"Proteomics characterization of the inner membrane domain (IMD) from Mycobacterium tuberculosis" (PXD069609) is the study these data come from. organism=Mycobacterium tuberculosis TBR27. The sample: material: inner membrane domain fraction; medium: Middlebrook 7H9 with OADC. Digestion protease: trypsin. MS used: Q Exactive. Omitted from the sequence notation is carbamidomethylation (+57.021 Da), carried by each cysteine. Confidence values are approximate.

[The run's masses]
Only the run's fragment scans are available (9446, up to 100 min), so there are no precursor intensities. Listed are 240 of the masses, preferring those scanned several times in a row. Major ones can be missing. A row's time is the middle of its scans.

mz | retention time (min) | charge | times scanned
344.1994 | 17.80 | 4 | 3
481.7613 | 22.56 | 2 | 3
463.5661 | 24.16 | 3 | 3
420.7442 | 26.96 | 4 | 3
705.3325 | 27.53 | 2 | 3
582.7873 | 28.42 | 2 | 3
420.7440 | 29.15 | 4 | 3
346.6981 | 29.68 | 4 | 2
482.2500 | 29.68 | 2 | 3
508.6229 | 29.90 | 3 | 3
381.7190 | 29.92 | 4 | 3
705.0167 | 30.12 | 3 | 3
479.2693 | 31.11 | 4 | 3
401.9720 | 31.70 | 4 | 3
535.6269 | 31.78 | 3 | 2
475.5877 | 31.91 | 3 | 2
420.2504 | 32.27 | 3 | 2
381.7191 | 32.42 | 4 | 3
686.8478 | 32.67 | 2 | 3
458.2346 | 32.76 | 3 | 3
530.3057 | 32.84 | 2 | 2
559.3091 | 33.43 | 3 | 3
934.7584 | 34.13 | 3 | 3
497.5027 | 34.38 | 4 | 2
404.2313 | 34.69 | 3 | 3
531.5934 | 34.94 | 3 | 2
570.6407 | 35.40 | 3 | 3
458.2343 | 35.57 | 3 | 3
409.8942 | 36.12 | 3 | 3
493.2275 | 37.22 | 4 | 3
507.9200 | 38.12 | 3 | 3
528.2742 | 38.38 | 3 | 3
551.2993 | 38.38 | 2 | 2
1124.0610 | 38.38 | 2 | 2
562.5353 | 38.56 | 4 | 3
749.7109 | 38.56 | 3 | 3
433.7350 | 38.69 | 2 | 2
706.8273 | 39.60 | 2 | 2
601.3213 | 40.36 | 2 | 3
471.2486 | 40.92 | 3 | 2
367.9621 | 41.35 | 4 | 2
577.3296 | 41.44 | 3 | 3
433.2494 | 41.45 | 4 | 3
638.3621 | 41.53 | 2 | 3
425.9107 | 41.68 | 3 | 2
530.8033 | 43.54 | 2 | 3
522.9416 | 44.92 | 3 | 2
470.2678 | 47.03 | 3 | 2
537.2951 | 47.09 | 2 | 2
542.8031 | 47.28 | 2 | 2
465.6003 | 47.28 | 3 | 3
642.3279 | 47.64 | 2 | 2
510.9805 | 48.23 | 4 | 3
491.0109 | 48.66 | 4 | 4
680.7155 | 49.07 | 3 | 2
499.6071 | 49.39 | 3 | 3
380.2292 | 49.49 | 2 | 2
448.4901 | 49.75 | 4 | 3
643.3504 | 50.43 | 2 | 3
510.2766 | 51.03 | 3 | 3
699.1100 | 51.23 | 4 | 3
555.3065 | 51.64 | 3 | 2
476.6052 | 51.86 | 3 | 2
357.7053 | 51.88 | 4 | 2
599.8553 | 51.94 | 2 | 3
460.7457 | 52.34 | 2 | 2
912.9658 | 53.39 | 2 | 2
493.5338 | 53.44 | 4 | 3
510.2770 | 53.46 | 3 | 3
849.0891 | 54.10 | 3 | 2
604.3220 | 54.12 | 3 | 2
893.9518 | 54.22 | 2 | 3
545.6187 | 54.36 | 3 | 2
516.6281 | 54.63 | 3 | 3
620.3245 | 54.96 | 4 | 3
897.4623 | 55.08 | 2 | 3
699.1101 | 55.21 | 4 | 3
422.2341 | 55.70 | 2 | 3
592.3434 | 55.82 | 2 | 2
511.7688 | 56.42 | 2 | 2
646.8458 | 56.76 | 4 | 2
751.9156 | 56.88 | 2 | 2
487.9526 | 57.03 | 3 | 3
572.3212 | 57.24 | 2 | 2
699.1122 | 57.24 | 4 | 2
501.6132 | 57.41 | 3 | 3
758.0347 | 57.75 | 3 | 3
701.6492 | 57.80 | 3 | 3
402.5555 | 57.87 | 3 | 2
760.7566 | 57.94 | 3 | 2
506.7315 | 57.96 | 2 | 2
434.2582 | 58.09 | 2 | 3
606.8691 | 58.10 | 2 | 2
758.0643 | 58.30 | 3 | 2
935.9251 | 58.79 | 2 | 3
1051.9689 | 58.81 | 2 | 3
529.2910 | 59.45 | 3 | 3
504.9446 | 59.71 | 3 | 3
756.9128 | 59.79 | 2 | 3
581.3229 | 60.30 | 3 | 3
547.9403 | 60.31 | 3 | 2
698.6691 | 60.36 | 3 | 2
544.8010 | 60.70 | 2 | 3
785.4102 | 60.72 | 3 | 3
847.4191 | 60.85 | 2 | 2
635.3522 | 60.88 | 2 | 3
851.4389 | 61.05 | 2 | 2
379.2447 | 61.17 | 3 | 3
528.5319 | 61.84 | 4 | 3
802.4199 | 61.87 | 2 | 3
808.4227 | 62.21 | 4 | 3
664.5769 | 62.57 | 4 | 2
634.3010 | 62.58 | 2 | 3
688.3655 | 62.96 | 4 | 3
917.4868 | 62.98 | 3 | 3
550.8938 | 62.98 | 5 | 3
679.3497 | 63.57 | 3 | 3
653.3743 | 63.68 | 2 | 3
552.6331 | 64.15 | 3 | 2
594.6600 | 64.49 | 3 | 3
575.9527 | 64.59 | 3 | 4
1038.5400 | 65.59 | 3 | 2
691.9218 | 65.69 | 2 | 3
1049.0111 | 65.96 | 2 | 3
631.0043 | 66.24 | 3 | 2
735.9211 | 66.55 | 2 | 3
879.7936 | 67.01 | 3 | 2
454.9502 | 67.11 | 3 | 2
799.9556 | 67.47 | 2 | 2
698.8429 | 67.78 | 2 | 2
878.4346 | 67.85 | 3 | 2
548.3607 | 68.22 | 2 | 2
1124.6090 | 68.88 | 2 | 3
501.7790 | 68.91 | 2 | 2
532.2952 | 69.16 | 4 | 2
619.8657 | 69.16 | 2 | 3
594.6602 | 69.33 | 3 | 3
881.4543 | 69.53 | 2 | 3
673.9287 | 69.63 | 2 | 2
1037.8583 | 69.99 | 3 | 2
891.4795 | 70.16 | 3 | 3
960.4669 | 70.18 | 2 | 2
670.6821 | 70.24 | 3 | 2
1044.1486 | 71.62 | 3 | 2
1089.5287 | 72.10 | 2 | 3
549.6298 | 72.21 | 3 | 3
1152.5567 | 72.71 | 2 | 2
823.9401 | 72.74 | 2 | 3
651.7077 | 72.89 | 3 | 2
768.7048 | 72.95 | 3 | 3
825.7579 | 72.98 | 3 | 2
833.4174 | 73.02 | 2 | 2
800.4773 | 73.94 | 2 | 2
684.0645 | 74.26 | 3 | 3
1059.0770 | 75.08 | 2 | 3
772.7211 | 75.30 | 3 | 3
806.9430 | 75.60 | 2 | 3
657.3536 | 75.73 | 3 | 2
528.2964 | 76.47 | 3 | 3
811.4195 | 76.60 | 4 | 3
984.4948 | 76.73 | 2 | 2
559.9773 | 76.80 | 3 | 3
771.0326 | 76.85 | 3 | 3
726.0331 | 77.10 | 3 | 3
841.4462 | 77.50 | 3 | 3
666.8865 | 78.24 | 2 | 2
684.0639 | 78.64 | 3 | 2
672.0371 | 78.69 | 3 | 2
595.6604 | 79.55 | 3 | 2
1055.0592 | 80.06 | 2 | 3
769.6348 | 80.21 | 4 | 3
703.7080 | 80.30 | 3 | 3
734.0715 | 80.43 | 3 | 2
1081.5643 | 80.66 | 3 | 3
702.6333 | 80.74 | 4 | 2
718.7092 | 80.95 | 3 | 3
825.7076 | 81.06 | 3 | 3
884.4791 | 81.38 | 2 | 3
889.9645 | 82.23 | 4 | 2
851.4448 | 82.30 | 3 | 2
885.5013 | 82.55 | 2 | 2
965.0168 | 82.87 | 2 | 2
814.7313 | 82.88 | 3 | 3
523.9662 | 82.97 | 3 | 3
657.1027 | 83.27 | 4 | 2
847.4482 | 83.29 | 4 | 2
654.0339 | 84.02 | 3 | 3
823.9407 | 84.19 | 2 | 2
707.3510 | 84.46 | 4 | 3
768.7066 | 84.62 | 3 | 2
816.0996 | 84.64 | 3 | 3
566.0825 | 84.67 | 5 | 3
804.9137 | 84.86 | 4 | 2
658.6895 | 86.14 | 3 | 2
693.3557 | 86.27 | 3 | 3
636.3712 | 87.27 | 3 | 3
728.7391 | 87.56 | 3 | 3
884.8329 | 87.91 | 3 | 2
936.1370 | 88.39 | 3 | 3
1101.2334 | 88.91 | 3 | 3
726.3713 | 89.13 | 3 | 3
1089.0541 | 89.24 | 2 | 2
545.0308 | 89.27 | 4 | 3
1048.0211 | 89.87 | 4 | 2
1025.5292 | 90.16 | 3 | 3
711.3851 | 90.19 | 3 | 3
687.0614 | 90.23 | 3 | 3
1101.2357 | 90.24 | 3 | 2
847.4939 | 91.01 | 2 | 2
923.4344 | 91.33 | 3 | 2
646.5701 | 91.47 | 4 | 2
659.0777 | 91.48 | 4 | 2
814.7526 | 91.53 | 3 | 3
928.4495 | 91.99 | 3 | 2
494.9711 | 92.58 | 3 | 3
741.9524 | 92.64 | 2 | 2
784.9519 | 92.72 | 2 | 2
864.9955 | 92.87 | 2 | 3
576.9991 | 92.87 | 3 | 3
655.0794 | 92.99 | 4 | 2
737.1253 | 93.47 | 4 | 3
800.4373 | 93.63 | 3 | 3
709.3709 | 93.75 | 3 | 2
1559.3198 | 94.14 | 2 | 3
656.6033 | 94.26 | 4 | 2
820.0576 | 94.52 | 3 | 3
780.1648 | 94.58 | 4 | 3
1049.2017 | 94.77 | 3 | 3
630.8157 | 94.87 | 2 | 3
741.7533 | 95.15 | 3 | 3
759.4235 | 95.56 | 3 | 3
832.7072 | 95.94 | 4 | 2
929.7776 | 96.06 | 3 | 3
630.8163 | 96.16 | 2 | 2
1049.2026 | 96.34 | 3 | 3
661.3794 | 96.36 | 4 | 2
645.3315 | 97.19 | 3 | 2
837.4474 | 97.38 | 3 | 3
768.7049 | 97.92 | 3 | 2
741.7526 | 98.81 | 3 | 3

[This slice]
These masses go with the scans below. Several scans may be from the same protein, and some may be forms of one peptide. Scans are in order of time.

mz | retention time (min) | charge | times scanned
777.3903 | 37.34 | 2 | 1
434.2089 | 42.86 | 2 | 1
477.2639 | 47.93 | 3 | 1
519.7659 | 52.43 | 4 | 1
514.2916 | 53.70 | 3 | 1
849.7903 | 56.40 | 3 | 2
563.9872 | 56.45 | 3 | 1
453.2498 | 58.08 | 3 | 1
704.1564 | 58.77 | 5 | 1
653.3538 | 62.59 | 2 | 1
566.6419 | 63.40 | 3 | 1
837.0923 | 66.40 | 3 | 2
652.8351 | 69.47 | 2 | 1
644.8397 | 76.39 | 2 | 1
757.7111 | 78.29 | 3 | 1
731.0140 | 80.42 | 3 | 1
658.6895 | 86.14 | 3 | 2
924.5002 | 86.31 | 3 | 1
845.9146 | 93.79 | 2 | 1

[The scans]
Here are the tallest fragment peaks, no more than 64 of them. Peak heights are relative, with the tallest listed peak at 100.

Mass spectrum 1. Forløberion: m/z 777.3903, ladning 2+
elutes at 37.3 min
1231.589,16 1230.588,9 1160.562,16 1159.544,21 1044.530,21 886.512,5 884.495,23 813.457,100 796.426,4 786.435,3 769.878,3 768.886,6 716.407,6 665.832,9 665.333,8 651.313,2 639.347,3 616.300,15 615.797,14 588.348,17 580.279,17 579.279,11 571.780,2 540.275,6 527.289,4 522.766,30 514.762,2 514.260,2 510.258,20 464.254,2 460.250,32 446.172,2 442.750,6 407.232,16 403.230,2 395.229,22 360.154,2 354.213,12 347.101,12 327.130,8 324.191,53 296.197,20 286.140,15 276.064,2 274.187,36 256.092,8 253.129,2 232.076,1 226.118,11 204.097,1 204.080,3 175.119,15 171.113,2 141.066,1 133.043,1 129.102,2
Labelled peaks: 175.119 is y1; 274.187 is y2; 403.230 is y3; 460.250 is y4; 588.348 is y5; 716.407 is y6; 813.457 is y7; 407.232 is y7(2+); 884.495 is y8; 442.750 is y8(2+); 1044.530 is y9; 522.766 is y9(2+); 1159.544 is y10; 580.279 is y10(2+); 1230.588 is y11; 615.797 is y11(2+); 665.333 is y12(2+); 324.191 is b3; 395.229 is b4; 510.258 is b5; 796.426 is y7-17; 296.197 is a3; 171.113 is VA internal; 204.080 is CA-28 internal; 226.118 is PQ internal; 232.076 is CA internal; 276.064 is DC internal; 286.140 is VAD internal; 347.101 is ADC internal; 354.213 is PQK internal; 446.172 is VADC internal; 540.275 is PQKGE internal; 639.347 is PQKGEV internal; 133.043 is imm. C(cam); 616.300 is y11(2+) 13C; 665.832 is y12(2+) 13C; 1160.562 is y10 13C
Best candidate: (pyro)-QLVADCAPQKGEVR
Estimated probability: 99%
From: NAD-dependent epimerase/dehydratase family protein (strE, A0A045IR32)

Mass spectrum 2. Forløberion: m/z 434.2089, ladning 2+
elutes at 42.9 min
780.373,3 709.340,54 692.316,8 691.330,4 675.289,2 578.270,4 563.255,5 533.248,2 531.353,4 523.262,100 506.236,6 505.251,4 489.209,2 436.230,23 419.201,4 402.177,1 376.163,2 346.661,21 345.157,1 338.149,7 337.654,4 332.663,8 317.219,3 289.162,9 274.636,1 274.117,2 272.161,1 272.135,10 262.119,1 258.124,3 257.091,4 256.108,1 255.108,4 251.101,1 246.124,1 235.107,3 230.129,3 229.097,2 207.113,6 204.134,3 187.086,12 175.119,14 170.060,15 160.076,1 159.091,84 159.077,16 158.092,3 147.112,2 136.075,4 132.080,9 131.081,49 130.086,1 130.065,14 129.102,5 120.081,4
Labelled peaks: 175.119 is y1; 289.162 is y2; 436.230 is y3; 523.262 is y4; 709.340 is y5; 780.373 is y6; 159.077 is b2; 345.157 is b3; 158.092 is y1-17; 272.135 is y2-17; 419.201 is y3-17; 505.251 is y4-18; 506.236 is y4-17; 691.330 is y5-18; 692.316 is y5-17; 346.661 is y5-17(2+); 675.289 is b6-18; 131.081 is a2; 207.113 is SF-28 internal; 230.129 is AW-28 internal; 235.107 is SF internal; 246.124 is WS-28 internal; 256.108 is WS-18 internal; 258.124 is AW internal; 262.119 is FN internal; 274.117 is WS internal; 120.081 is imm. F; 159.091 is imm. W
Best candidate: SAWSFNR
Estimated probability: 99%
From: Alpha/beta hydrolase (A4S10_01271, A0A045JX18)

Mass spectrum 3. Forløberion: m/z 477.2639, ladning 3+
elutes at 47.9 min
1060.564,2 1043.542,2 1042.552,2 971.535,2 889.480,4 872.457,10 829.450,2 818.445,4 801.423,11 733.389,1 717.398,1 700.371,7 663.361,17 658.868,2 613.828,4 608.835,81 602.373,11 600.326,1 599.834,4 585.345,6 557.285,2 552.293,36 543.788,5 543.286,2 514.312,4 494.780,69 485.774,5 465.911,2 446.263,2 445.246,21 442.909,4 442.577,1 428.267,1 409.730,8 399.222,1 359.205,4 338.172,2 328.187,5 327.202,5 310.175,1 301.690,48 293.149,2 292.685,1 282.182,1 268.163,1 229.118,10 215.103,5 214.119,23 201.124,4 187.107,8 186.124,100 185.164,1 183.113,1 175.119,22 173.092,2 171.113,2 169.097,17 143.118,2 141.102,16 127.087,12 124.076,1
Labelled peaks: 175.119 is y1; 602.373 is y5; 301.690 is y5(2+); 717.398 is y6; 359.205 is y6(2+); 818.445 is y7; 409.730 is y7(2+); 889.480 is y8; 445.246 is y8(2+); 494.780 is y9(2+); 552.293 is y10(2+); 608.835 is y11(2+); 214.119 is b2; 327.202 is b3; 514.312 is y4-17; 585.345 is y5-17; 292.685 is y5-18(2+); 700.371 is y6-17; 801.423 is y7-17; 872.457 is y8-17; 971.535 is y9-17; 485.774 is y9-18(2+); 543.286 is y10-18(2+); 599.834 is y11-18(2+); 600.326 is y11-17(2+); 310.175 is b3-17; 186.124 is a2; 143.118 is VA-28 internal; 171.113 is VA internal; 173.092 is AT internal; 183.113 is SL-18 internal; 187.107 is DV-28 internal; 201.124 is SL internal; 215.103 is DV internal; 229.118 is LD internal; 328.187 is VLD internal; 399.222 is LDVA internal; 428.267 is ASLR internal
Best candidate: NVLDVATDASLRR
Estimated probability: 99%
From: NAD-dependent epimerase/dehydratase family protein (strE, A0A045IR32)

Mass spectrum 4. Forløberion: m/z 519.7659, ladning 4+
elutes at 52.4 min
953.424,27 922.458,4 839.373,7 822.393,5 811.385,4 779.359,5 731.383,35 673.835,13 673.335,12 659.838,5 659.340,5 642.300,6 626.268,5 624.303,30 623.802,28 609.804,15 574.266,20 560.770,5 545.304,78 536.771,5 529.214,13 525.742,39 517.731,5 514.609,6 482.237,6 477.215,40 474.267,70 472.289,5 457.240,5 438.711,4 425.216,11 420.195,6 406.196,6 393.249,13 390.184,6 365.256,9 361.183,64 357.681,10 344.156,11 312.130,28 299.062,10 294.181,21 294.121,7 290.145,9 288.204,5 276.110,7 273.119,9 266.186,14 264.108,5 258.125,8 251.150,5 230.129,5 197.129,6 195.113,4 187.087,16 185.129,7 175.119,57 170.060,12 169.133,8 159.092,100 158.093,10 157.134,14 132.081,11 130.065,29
Labelled peaks: 175.119 is y1; 290.145 is y2; 361.183 is y3; 474.267 is y4; 545.304 is y5; 731.383 is y6; 312.130 is b3; 425.216 is b4; 482.237 is b5; 839.373 is b8; 420.195 is b8(2+); 953.424 is b9; 477.215 is b9(2+); 525.742 is b10(2+); 574.266 is b11(2+); 623.802 is b12(2+); 673.335 is b13(2+); 158.093 is y1-17; 273.119 is y2-17; 344.156 is y3-17; 457.240 is y4-17; 357.681 is y6-17(2+); 294.121 is b3-18; 811.385 is a8; 157.134 is AI-28 internal; 169.133 is PV-28 internal; 185.129 is AI internal; 195.113 is PP internal; 197.129 is PV internal; 230.129 is WA-28 internal; 251.150 is HI internal; 258.125 is WA internal; 294.181 is PPV internal; 393.249 is PPVV internal; 159.092 is imm. W; 624.303 is b12(2+) 13C; 673.835 is b13(2+) 13C
Best candidate: SSHIGYGHNPPVVWAIADR
Estimated probability: 99%
From: Alpha/beta hydrolase (A4S10_01271, A0A045JX18)

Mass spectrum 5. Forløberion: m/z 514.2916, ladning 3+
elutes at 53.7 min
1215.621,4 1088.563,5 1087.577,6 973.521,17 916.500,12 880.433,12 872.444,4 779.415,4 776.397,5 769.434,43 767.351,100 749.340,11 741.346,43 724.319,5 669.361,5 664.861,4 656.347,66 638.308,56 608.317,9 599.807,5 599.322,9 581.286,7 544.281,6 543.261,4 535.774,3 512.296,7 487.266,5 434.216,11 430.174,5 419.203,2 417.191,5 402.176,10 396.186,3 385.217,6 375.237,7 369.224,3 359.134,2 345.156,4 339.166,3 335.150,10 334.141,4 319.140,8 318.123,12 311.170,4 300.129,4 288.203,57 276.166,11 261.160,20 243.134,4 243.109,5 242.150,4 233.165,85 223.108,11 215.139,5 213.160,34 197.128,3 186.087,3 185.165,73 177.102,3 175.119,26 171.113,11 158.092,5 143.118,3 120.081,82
Labelled peaks: 175.119 is y1; 276.166 is y2; 375.237 is y3; 512.296 is y4; 599.322 is y5; 656.347 is y6; 769.434 is y7; 385.217 is y7(2+); 916.500 is y8; 973.521 is y9; 487.266 is y9(2+); 1087.577 is y10; 544.281 is y10(2+); 1215.621 is y12; 608.317 is y12(2+); 664.861 is y13(2+); 213.160 is b2; 158.092 is y1-17; 535.774 is y10-17(2+); 599.807 is y12-17(2+); 185.165 is a2; 143.118 is IG-28 internal; 171.113 is IG internal; 186.087 is AN internal; 233.165 is FL-28 internal; 242.150 is IGA internal; 243.109 is GAN internal; 261.160 is FL internal; 300.129 is GANG internal; 319.140 is NGF internal; 120.081 is imm. F; 1088.563 is y10 13C
Best candidate: LVIGANGFLGSHVTR
Estimated probability: 99%
From: NAD-dependent epimerase/dehydratase family protein (strE, A0A045IR32)

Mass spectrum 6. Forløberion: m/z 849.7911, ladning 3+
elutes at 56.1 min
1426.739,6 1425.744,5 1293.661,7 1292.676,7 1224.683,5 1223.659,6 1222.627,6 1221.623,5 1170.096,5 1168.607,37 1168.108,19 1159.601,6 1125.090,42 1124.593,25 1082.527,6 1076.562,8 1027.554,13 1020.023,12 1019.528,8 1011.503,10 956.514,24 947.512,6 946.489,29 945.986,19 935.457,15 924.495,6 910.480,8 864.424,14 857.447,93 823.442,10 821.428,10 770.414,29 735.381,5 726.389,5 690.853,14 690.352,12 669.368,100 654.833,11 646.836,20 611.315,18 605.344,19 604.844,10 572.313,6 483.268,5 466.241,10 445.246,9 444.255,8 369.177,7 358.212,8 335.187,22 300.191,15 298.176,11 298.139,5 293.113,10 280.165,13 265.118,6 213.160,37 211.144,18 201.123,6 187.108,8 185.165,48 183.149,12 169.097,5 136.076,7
Labelled peaks: 187.108 is y2; 444.255 is y4; 572.313 is y5; 669.368 is y6; 335.187 is y6(2+); 770.414 is y7; 857.447 is y8; 956.514 is y9; 1027.554 is y10; 1425.744 is y14; 945.986 is y18(2+); 1019.528 is y19(2+); 1124.593 is y21(2+); 1168.108 is y22(2+); 213.160 is b2; 300.191 is b3; 169.097 is y2-18; 1159.601 is y22-17(2+); 185.165 is a2; 183.149 is PL-28 internal; 201.123 is LS internal; 211.144 is PL internal; 280.165 is LSP-18 internal; 298.139 is PAE internal; 298.176 is LSP internal; 358.212 is PLF internal; 369.177 is PAEA internal; 445.246 is SPLF internal; 466.241 is PRPD internal; 483.268 is PQTR internal; 946.489 is y18(2+) 13C; 1020.023 is y19(2+) 13C; 1125.090 is y21(2+) 13C; 1168.607 is y22(2+) 13C; 1426.739 is y14 13C
Best candidate: VLSPLFPRPDTPAEAVSTPQTRPA
Estimated probability: 99%
From: Alpha/beta hydrolase (A4S10_01271, A0A045JX18)

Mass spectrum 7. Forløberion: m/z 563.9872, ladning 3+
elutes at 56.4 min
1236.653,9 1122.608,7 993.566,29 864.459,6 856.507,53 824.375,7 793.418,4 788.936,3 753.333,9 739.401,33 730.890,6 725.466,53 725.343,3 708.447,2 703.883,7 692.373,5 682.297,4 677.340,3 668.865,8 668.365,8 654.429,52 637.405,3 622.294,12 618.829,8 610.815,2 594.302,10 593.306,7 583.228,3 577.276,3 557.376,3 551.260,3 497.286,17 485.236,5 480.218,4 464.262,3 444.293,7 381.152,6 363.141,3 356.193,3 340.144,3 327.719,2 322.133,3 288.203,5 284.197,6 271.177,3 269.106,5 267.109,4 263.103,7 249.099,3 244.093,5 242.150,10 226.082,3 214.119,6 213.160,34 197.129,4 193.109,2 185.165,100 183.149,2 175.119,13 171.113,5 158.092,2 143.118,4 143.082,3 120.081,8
Labelled peaks: 175.119 is y1; 288.203 is y2; 444.293 is y4; 557.376 is y5; 654.429 is y6; 327.719 is y6(2+); 725.466 is y7; 856.507 is y8; 993.566 is y9; 497.286 is y9(2+); 1122.608 is y10; 1236.653 is y11; 618.829 is y11(2+); 668.365 is y12(2+); 703.883 is y13(2+); 739.401 is y14(2+); 788.936 is y15(2+); 213.160 is b2; 284.197 is b3; 158.092 is y1-17; 271.177 is y2-17; 637.405 is y6-17; 708.447 is y7-17; 730.890 is y14-17(2+); 185.165 is a2; 143.082 is AA internal; 143.118 is VA-28 internal; 171.113 is VA internal; 214.119 is VN internal; 226.082 is NE-18 internal; 242.150 is VAA internal; 244.093 is NE internal; 249.099 is EH-18 internal; 267.109 is EH internal; 269.106 is HM internal; 340.144 is HMA internal; 356.193 is AAVN internal; 363.141 is NEH-18 internal; 381.152 is NEH internal; 480.218 is VNEH internal; 668.865 is y12(2+) 13C
Best candidate: LVAAVNEHMAPLGVLR
Estimated probability: 99%
From: Fructose-bisphosphate aldolase (DKC2_0394, A0A045INX9)

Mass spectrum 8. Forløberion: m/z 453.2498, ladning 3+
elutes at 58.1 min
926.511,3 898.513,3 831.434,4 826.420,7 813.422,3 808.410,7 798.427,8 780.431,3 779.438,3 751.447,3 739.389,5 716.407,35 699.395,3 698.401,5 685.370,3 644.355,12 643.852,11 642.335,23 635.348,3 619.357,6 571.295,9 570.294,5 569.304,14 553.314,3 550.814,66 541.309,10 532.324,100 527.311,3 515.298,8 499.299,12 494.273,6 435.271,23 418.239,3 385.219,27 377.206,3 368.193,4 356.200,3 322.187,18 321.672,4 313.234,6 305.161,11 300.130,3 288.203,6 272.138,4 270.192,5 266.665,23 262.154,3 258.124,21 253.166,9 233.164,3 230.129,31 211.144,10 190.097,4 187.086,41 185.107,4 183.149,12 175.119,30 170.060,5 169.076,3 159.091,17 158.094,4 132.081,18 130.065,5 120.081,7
Labelled peaks: 175.119 is y1; 322.187 is y2; 435.271 is y3; 532.324 is y4; 266.665 is y4(2+); 619.357 is y5; 716.407 is y6; 831.434 is y7; 494.273 is y8(2+); 550.814 is y9(2+); 643.852 is y10(2+); 258.124 is b2; 527.311 is b4; 642.335 is b5; 321.672 is b5(2+); 739.389 is b6; 826.420 is b7; 158.094 is y1-17; 305.161 is y2-17; 515.298 is y4-17; 698.401 is y6-18; 813.422 is y7-18; 808.410 is b7-18; 230.129 is a2; 798.427 is a7; 183.149 is PL-28 internal; 211.144 is PL internal; 270.192 is LR internal; 272.138 is RD internal; 385.219 is LRD internal; 571.295 is WLRD internal; 120.081 is imm. F; 159.091 is imm. W; 644.355 is y10(2+) 13C; 699.395 is y6-18 13C
Best candidate: AWLRDPSPLFR
Estimated probability: 99%
From: NAD-dependent epimerase/dehydratase family protein (strE, A0A045IR32)

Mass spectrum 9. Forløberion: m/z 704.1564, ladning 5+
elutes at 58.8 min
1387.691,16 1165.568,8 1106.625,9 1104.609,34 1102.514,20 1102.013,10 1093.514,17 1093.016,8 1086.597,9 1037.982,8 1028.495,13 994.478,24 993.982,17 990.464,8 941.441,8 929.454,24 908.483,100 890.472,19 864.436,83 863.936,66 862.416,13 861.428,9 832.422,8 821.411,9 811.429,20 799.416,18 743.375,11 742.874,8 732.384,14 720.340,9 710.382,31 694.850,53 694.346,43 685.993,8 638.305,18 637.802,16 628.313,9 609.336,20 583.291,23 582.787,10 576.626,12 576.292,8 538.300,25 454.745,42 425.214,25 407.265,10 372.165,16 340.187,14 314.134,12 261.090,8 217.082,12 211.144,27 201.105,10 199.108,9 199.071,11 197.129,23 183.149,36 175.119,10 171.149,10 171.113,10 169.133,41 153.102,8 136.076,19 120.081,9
Labelled peaks: 175.119 is y1; 425.214 is y3; 538.300 is y4; 609.336 is y5; 710.382 is y6; 811.429 is y7; 908.483 is y8; 454.745 is y8(2+); 1104.609 is y10; 372.165 is b3; 637.802 is b10(2+); 1387.691 is b11; 694.346 is b11(2+); 742.874 is b12(2+); 799.416 is b13(2+); 863.936 is b14(2+); 576.292 is b14(3+); 929.454 is b15(2+); 993.982 is b16(2+); 1102.013 is b18(2+); 890.472 is y8-18; 1086.597 is y10-18; 1028.495 is b17-18(2+); 1093.016 is b18-18(2+); 1093.514 is b18-17(2+); 169.133 is PV-28 internal; 171.113 is PT-28 internal; 183.149 is LP-28 internal; 197.129 is PV internal; 199.071 is ES-18 internal; 199.108 is PT internal; 211.144 is LP internal; 217.082 is ES internal; 261.090 is EM internal; 314.134 is SEP internal; 340.187 is ELP internal; 407.265 is PLPV internal; 136.076 is imm. Y; 576.626 is b14(3+) 13C; 638.305 is b10(2+) 13C; 694.850 is b11(2+) 13C; 743.375 is b12(2+) 13C; 864.436 is b14(2+) 13C; 994.478 is b16(2+) 13C; 1102.514 is b18(2+) 13C
Best candidate: YAHLHTERHELPLEMESEPLPVPTTAIYSR
Estimated probability: 99%
From: Alpha/beta hydrolase (A4S10_01271, A0A045JX18)

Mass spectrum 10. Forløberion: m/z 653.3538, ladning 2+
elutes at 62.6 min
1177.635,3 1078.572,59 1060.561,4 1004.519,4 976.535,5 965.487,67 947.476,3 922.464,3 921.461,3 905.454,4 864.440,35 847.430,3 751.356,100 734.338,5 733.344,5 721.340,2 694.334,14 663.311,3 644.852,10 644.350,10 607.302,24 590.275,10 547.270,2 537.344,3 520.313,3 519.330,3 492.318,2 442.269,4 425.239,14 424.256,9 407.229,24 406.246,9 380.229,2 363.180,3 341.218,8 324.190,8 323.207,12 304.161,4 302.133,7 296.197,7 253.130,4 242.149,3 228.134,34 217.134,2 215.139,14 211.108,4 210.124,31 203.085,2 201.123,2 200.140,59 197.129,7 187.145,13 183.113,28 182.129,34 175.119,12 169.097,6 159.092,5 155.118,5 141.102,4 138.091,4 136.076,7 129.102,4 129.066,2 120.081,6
Labelled peaks: 175.119 is y1; 363.180 is y3; 607.302 is y5; 694.334 is y6; 751.356 is y7; 864.440 is y8; 965.487 is y9; 1078.572 is y10; 1177.635 is y11; 228.134 is b2; 341.218 is b3; 442.269 is b4; 590.275 is y5-17; 733.344 is y7-18; 947.476 is y9-18; 1060.561 is y10-18; 210.124 is b2-18; 211.108 is b2-17; 323.207 is b3-18; 324.190 is b3-17; 424.256 is b4-18; 425.239 is b4-17; 537.344 is b5-18; 200.140 is a2; 644.350 is p-18(2+); 187.145 is IT-28 internal; 197.129 is IT-18 internal; 215.139 is IT internal; 120.081 is imm. F; 644.852 is p-18(2+) 13C; 734.338 is y7-18 13C
Best candidate: QVITLGSPFGMR
Estimated probability: 99%
From: Alpha/beta hydrolase (A4S10_01271, A0A045JX18)

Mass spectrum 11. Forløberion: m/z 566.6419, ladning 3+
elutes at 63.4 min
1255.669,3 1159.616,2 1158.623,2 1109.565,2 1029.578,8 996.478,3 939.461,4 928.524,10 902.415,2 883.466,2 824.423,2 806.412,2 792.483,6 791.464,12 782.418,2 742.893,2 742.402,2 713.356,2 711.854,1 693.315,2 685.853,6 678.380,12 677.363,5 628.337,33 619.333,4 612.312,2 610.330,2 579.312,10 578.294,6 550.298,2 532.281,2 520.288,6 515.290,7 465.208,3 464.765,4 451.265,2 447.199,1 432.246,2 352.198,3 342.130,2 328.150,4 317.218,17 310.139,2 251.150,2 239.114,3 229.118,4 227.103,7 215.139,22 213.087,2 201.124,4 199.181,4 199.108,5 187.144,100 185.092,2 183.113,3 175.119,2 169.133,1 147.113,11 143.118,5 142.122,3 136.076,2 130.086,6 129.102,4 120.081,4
Labelled peaks: 147.113 is y1; 317.218 is y3; 432.246 is y4; 579.312 is y5; 678.380 is y6; 791.464 is y7; 928.524 is y8; 464.765 is y8(2+); 1029.578 is y9; 515.290 is y9(2+); 1158.623 is y10; 1255.669 is y11; 628.337 is y11(2+); 685.853 is y12(2+); 742.402 is y13(2+); 215.139 is b2; 129.102 is y1-18; 130.086 is y1-17; 619.333 is y11-18(2+); 187.144 is a2; 185.092 is DP-28 internal; 199.108 is PE-28 internal; 201.124 is ID-28 internal; 213.087 is DP internal; 227.103 is PE internal; 229.118 is ID internal; 239.114 is TH internal; 251.150 is HL internal; 310.139 is PET-18 internal; 328.150 is PET internal; 342.130 is DPE internal; 352.198 is THL internal; 451.265 is THLV internal; 465.208 is PETH internal; 578.294 is PETHL internal; 677.363 is PETHLV internal; 120.081 is imm. F; 742.893 is y13(2+) 13C; 1159.616 is y10 13C
Best candidate: TLIDPETHLVFDGIK
Estimated probability: 99%
From: Fructose-bisphosphate aldolase (DKC2_0394, A0A045INX9)

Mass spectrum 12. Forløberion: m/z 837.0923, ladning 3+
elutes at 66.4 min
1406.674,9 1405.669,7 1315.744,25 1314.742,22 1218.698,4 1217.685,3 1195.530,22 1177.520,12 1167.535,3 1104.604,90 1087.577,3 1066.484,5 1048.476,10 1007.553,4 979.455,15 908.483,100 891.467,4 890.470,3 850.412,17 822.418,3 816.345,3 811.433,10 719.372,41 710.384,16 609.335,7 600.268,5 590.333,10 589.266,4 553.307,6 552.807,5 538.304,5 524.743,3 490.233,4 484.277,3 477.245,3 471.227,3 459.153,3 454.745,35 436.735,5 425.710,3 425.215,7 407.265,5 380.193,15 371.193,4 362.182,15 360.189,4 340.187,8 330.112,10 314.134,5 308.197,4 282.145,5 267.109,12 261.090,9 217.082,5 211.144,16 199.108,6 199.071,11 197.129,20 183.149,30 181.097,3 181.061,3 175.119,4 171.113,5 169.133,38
Compared with scan 9, the neutral mass is about 1007.49 Da lighter. Recurring here: scan 9's y3, y4, y5, y6, y7, y8, y8(2+) and y10. Moved by the same mass, divided by the ion's charge: scan 9's b11 to 380.193 (b3 here), b14(2+) to 360.189 (b6(2+) here), b15(2+) to 425.710 (b7(2+) here), b16(2+) to 490.233 (b8(2+) here).
Labelled peaks: 175.119 is y1; 425.215 is y3; 538.304 is y4; 609.335 is y5; 710.384 is y6; 811.433 is y7; 908.483 is y8; 454.745 is y8(2+); 1007.553 is y9; 1104.604 is y10; 552.807 is y10(2+); 1217.685 is y11; 1314.742 is y12; 267.109 is b2; 380.193 is b3; 477.245 is b4; 590.333 is b5; 719.372 is b6; 360.189 is b6(2+); 850.412 is b7; 425.710 is b7(2+); 979.455 is b8; 490.233 is b8(2+); 1066.484 is b9; 1195.530 is b10; 1405.669 is b12; 890.470 is y8-18; 1087.577 is y10-17; 362.182 is b3-18; 1048.476 is b9-18; 524.743 is b9-18(2+); 1177.520 is b10-18; 589.266 is b10-18(2+); 822.418 is a7; 1167.535 is a10; 169.133 is PV-28 internal; 171.113 is PT-28 internal; 181.097 is PT-18 internal; 183.149 is LP-28 internal; 197.129 is PV internal; 199.071 is ES-18 internal; 199.108 is PT internal; 211.144 is LP internal; 217.082 is ES internal; 261.090 is EM internal; 308.197 is PLP internal; 314.134 is SEP internal; 340.187 is ELP internal; 371.193 is PTTA internal; 407.265 is PLPV internal; 471.227 is PLEM internal; 484.277 is PTTAI internal; 600.268 is PLEME internal; 553.307 is y10(2+) 13C; 1218.698 is y11 13C; 1315.744 is y12 13C; 1406.674 is b12 13C
Best candidate: HELPLEMESEPLPVPTTAIYSR
Estimated probability: 99%
From: Alpha/beta hydrolase (A4S10_01271, A0A045JX18)

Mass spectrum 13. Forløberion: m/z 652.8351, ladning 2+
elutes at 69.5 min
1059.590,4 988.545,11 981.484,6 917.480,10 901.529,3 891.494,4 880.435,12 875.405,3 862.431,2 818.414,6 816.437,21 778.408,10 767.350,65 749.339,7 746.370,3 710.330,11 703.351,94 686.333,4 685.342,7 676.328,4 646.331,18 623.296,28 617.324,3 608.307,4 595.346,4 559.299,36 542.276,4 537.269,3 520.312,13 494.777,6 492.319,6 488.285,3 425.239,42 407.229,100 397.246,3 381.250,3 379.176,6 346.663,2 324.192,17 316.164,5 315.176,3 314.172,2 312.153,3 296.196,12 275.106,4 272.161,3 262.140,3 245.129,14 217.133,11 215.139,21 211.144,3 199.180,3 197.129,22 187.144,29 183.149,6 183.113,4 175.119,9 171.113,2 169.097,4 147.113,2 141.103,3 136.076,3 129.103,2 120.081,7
Labelled peaks: 175.119 is y1; 379.176 is y3; 623.296 is y5; 710.330 is y6; 767.350 is y7; 880.435 is y8; 981.484 is y9; 324.192 is b3; 425.239 is b4; 595.346 is b6; 315.176 is y3-64; 559.299 is y5-64; 646.331 is y6-64; 346.663 is y6-18(2+); 703.351 is y7-64; 749.339 is y7-18; 816.437 is y8-64; 862.431 is y8-18; 917.480 is y9-64; 407.229 is b4-18; 520.312 is b5-18; 183.113 is a2; 296.196 is a3; 397.246 is a4; 171.113 is LG internal; 187.144 is IT-28 internal; 197.129 is IT-18 internal; 215.139 is IT internal; 272.161 is TLG internal; 120.081 is imm. F
Best candidate: (pyro)-QVITLGSPFGM(ox)R
Estimated probability: 99%
From: Alpha/beta hydrolase (A4S10_01271, A0A045JX18)
Looks chimeric with: FPAPLGLAAGFDK [z=2] - 147.113 is y1; 245.129 is b2; 262.140 is y2; 316.164 is b3; 537.269 is y5; 608.307 is y6; 778.408 is y8; 891.494 is y9; 988.545 is y10; 1059.590 is y11

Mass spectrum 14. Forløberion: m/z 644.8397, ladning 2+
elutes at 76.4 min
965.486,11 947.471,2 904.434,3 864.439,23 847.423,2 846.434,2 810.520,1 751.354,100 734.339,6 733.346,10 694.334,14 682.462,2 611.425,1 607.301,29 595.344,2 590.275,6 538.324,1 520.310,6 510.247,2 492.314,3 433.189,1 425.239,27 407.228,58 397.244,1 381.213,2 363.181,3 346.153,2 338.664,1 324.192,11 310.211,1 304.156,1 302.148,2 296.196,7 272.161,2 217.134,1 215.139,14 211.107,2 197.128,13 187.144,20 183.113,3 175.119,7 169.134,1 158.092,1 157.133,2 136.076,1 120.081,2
Relative to scan 13, the neutral mass is about 15.99 Da lighter. Shared peaks include scan 13's b3, b4, b6 and y1. Moved by the same mass: that scan's y3 to 363.181, y5 to 607.301, y6 to 694.334, y7 to 751.354, y8 to 864.439.
Labelled peaks: 175.119 is y1; 363.181 is y3; 510.247 is y4; 607.301 is y5; 694.334 is y6; 751.354 is y7; 864.439 is y8; 965.486 is y9; 211.107 is b2; 324.192 is b3; 425.239 is b4; 538.324 is b5; 595.344 is b6; 158.092 is y1-17; 346.153 is y3-17; 590.275 is y5-17; 338.664 is y6-18(2+); 733.346 is y7-18; 846.434 is y8-18; 947.471 is y9-18; 407.228 is b4-18; 520.310 is b5-18; 183.113 is a2; 296.196 is a3; 397.244 is a4; 187.144 is IT-28 internal; 197.128 is IT-18 internal; 215.139 is IT internal; 272.161 is TLG internal; 302.148 is PFG internal; 433.189 is PFGM internal; 120.081 is imm. F; 734.339 is y7-18 13C; 847.423 is y8-18 13C
Best candidate: (pyro)-QVITLGSPFGMR
Estimated probability: 99%
From: Alpha/beta hydrolase (A4S10_01271, A0A045JX18)

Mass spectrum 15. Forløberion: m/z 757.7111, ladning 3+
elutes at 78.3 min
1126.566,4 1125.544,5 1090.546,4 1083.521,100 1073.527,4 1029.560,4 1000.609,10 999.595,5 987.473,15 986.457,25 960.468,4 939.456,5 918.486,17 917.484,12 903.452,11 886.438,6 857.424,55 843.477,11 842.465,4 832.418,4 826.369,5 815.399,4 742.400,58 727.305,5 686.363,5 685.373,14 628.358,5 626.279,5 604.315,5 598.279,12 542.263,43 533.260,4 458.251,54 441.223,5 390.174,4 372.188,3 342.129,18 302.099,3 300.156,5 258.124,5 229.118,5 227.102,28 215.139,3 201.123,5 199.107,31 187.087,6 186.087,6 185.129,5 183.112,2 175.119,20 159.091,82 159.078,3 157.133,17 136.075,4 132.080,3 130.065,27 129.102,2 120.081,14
Labelled peaks: 175.119 is y1; 458.251 is y3; 628.358 is y5; 685.373 is y6; 742.400 is y7; 857.424 is y8; 986.457 is y9; 1083.521 is y10; 542.263 is y10(2+); 215.139 is b2; 604.315 is b5; 832.418 is b7; 903.452 is b8; 441.223 is y3-17; 533.260 is y10-18(2+); 815.399 is b7-17; 886.438 is b8-17; 199.107 is PE-28 internal; 201.123 is VE-28 internal; 227.102 is PE internal; 229.118 is VE internal; 258.124 is AW internal; 300.156 is VEA internal; 302.099 is EDG internal; 342.129 is PED internal; 390.174 is NQF internal; 120.081 is imm. F; 159.091 is imm. W; 987.473 is y9 13C
Best candidate: LTNQFVEAWVPEDGGGIPWR
Estimated probability: 99%
From: Fructose-bisphosphate aldolase (DKC2_0394, A0A045INX9)

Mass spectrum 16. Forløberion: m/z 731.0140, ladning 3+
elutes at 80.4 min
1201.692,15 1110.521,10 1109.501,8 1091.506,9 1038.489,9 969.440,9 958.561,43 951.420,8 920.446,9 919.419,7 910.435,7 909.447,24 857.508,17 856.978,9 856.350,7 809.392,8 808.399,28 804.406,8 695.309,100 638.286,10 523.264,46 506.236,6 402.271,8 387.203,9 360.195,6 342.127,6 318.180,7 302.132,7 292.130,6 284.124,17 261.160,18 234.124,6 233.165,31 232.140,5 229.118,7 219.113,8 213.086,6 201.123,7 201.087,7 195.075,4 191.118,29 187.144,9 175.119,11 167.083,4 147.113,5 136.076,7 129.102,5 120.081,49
Labelled peaks: 175.119 is y1; 232.140 is y2; 360.195 is y3; 523.264 is y4; 638.286 is y5; 695.309 is y6; 808.399 is y7; 909.447 is y8; 1038.489 is y9; 1109.501 is y10; 219.113 is b2; 856.350 is b9; 969.440 is b10; 506.236 is y4-17; 1091.506 is y10-18; 951.420 is b10-18; 191.118 is a2; 201.087 is AE internal; 201.123 is DL-28 internal; 229.118 is DL internal; 284.124 is AET-18 internal; 292.130 is YQ internal; 302.132 is AET internal; 120.081 is imm. F; 136.076 is imm. Y; 809.392 is y7 13C; 910.435 is y8 13C; 1110.521 is y10 13C
Best candidate: AFSSGGSFDLIAETIGDYQGR
Estimated probability: 99%
From: Enoyl-CoA hydratase (caiD_1, A0A654TCX8)

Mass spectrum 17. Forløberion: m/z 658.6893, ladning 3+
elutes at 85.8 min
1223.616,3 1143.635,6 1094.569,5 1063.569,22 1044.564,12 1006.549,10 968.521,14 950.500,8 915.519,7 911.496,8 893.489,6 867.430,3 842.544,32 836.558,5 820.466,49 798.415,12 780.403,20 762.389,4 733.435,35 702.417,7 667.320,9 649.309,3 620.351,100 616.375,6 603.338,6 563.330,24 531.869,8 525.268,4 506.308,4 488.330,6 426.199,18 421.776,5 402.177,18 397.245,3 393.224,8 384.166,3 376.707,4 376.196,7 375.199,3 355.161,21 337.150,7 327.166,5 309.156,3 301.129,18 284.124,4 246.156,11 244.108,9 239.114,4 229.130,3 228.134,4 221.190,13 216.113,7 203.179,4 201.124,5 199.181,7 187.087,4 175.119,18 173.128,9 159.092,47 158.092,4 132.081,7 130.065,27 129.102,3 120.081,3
Labelled peaks: 175.119 is y1; 246.156 is y2; 393.224 is y3; 506.308 is y4; 563.330 is y5; 620.351 is y6; 733.435 is y7; 820.466 is y8; 1006.549 is y9; 1063.569 is y10; 301.129 is b2; 402.177 is b3; 798.415 is b7; 911.496 is b8; 968.521 is b9; 158.092 is y1-17; 229.130 is y2-17; 376.196 is y3-17; 384.166 is b3-18; 667.320 is b6-18; 780.403 is b7-18; 893.489 is b8-18; 1223.616 is b11-18; 173.128 is SL-28 internal; 201.124 is SL internal; 216.113 is GW-28 internal; 228.134 is LGG internal; 239.114 is HT internal; 244.108 is GW internal; 375.199 is GGIF internal; 397.245 is PVSL internal; 120.081 is imm. F; 159.092 is imm. W
Best candidate: YHTPVSLIGWSLGGIFAR
Estimated probability: 99%
From: Alpha/beta hydrolase (A4S10_01271, A0A045JX18)

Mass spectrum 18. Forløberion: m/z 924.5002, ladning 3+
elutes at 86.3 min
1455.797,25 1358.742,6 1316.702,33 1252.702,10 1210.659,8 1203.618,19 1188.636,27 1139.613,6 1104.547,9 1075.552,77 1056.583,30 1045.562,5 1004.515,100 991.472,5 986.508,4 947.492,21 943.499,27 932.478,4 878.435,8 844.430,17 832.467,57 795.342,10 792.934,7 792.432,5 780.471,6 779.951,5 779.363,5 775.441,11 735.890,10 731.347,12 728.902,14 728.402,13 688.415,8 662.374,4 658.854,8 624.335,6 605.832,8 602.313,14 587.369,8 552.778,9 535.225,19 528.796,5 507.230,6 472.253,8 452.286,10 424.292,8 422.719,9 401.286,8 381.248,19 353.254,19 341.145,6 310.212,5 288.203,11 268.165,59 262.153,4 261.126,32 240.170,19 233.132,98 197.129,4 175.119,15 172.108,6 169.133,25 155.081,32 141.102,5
Labelled peaks: 175.119 is y1; 288.203 is y2; 401.286 is y3; 587.369 is y4; 688.415 is y5; 775.441 is y6; 832.467 is y7; 947.492 is y8; 1004.515 is y9; 1075.552 is y10; 1188.636 is y11; 1358.742 is y13; 1455.797 is y14; 728.402 is y14(2+); 261.126 is b2; 795.342 is b8; 991.472 is b10; 1104.547 is b11; 552.778 is b11(2+); 1203.618 is b12; 602.313 is b12(2+); 1316.702 is b13; 658.854 is b13(2+); 735.890 is b15(2+); 792.432 is b16(2+); 986.508 is y9-18; 197.129 is b2-64; 731.347 is b8-64; 1139.613 is b12-64; 1252.702 is b13-64; 233.132 is a2; 155.081 is PG internal; 268.165 is LPG internal; 310.212 is PVL internal; 341.145 is PAGD internal; 381.248 is LPGL internal; 452.286 is PGLLA internal; 535.225 is PAGDGH internal; 728.902 is y14(2+) 13C; 792.934 is b16(2+) 13C
Best candidate: M(ox)LPAGDGHPVLVLPGLLAGDGSTWILR
Estimated probability: 99%
From: Alpha/beta hydrolase (A4S10_01271, A0A045JX18)

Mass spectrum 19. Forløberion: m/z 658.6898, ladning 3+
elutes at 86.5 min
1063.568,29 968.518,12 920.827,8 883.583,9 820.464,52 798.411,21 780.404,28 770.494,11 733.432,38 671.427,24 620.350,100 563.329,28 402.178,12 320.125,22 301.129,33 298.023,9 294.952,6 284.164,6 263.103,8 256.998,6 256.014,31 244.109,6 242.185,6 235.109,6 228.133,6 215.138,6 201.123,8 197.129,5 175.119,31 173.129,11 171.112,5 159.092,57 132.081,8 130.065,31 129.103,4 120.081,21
Same precursor as scan 17. The peaks in common include that scan's b7, b9, y1, y5, y6, y7, y8 and y10.
Labelled peaks: 175.119 is y1; 563.329 is y5; 620.350 is y6; 733.432 is y7; 820.464 is y8; 1063.568 is y10; 301.129 is b2; 402.178 is b3; 798.411 is b7; 968.518 is b9; 780.404 is b7-18; 171.112 is IG internal; 173.129 is SL-28 internal; 197.129 is PV internal; 201.123 is SL internal; 228.133 is LGG internal; 244.109 is GW internal; 284.164 is PVS internal; 120.081 is imm. F; 159.092 is imm. W
Best candidate: YHTPVSLIGWSLGGIFAR
Estimated probability: 99%
From: Alpha/beta hydrolase (A4S10_01271, A0A045JX18)

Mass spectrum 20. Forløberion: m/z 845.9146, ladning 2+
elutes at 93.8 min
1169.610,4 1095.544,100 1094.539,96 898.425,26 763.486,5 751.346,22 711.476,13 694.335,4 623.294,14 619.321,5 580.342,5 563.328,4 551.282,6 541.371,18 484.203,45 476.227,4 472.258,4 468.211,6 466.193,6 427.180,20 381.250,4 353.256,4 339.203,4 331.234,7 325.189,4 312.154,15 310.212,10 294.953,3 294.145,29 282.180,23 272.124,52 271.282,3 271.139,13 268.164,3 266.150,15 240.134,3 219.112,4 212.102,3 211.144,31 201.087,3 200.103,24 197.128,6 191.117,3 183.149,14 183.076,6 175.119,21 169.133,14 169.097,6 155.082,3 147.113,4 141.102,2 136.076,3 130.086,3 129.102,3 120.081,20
Labelled peaks: 175.119 is y1; 476.227 is y3; 623.294 is y4; 751.346 is y6; 898.425 is y7; 1094.539 is y9; 312.154 is b3; 427.180 is b4; 484.203 is b5; 694.335 is b7; 294.145 is b3-18; 466.193 is b5-18; 169.133 is PV-28 internal; 183.149 is LP-28 internal; 191.117 is AF-28 internal; 197.128 is PV internal; 211.144 is LP internal; 219.112 is AF internal; 268.164 is GLP internal; 272.124 is VDG internal; 310.212 is LPV internal; 472.258 is PVFGA internal; 619.321 is PVFGAF internal; 120.081 is imm. F; 1095.544 is y9 13C
Best candidate: (pyro)-QTVDGLPVFGAFWDR
Estimated probability: 99%
From: Fructose-bisphosphate aldolase (DKC2_0394, A0A045INX9)

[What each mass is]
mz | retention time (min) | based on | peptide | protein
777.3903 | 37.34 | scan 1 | (pyro)-QLVADCAPQKGEVR | strE
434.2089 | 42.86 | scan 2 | SAWSFNR | Alpha/beta hydrolase (A0A045JX18)
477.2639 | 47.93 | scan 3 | NVLDVATDASLRR | strE
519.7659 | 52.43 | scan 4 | SSHIGYGHNPPVVWAIADR | Alpha/beta hydrolase (A0A045JX18)
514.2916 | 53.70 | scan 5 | LVIGANGFLGSHVTR | strE
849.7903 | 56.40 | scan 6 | VLSPLFPRPDTPAEAVSTPQTRPA | Alpha/beta hydrolase (A0A045JX18)
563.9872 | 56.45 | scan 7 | LVAAVNEHMAPLGVLR | Fructose-bisphosphate aldolase (A0A045INX9)
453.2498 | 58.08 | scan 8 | AWLRDPSPLFR | strE
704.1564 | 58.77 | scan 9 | YAHLHTERHELPLEMESEPLPVPTTAIYSR | Alpha/beta hydrolase (A0A045JX18)
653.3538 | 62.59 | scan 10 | QVITLGSPFGMR | Alpha/beta hydrolase (A0A045JX18)
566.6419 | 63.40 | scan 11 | TLIDPETHLVFDGIK | Fructose-bisphosphate aldolase (A0A045INX9)
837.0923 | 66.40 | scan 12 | HELPLEMESEPLPVPTTAIYSR | Alpha/beta hydrolase (A0A045JX18)
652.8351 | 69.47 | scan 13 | (pyro)-QVITLGSPFGM(ox)R | Alpha/beta hydrolase (A0A045JX18)
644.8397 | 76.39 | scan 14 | (pyro)-QVITLGSPFGMR | Alpha/beta hydrolase (A0A045JX18)
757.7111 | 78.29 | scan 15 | LTNQFVEAWVPEDGGGIPWR | Fructose-bisphosphate aldolase (A0A045INX9)
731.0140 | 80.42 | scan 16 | AFSSGGSFDLIAETIGDYQGR | Enoyl-CoA hydratase (A0A654TCX8)
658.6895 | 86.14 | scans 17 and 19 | YHTPVSLIGWSLGGIFAR | Alpha/beta hydrolase (A0A045JX18)
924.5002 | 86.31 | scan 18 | M(ox)LPAGDGHPVLVLPGLLAGDGSTWILR | Alpha/beta hydrolase (A0A045JX18)
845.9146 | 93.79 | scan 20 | (pyro)-QTVDGLPVFGAFWDR | Fructose-bisphosphate aldolase (A0A045INX9)

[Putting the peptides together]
- Scans 1, 3, 5 and 8: 4 peptides of NAD-dependent epimerase/dehydratase family protein (strE, A0A045IR32). These scans cover residues 6-34, 83-93 and 101-113 of its 340 residues.
- Scans 2, 4, 6, 9, 10, 12, 13, 14, 17, 18 and 19: 8 peptides of Alpha/beta hydrolase (A4S10_01271, A0A045JX18). These scans cover residues 44-70, 110-127, 139-150, 157-193, 218-236 and 252-275 of its 275 residues.
- Scans 7, 11, 15 and 20: 4 peptides of Fructose-bisphosphate aldolase (DKC2_0394, A0A045INX9). These scans cover residues 123-142, 184-198, 240-255 and 310-324 of its 376 residues.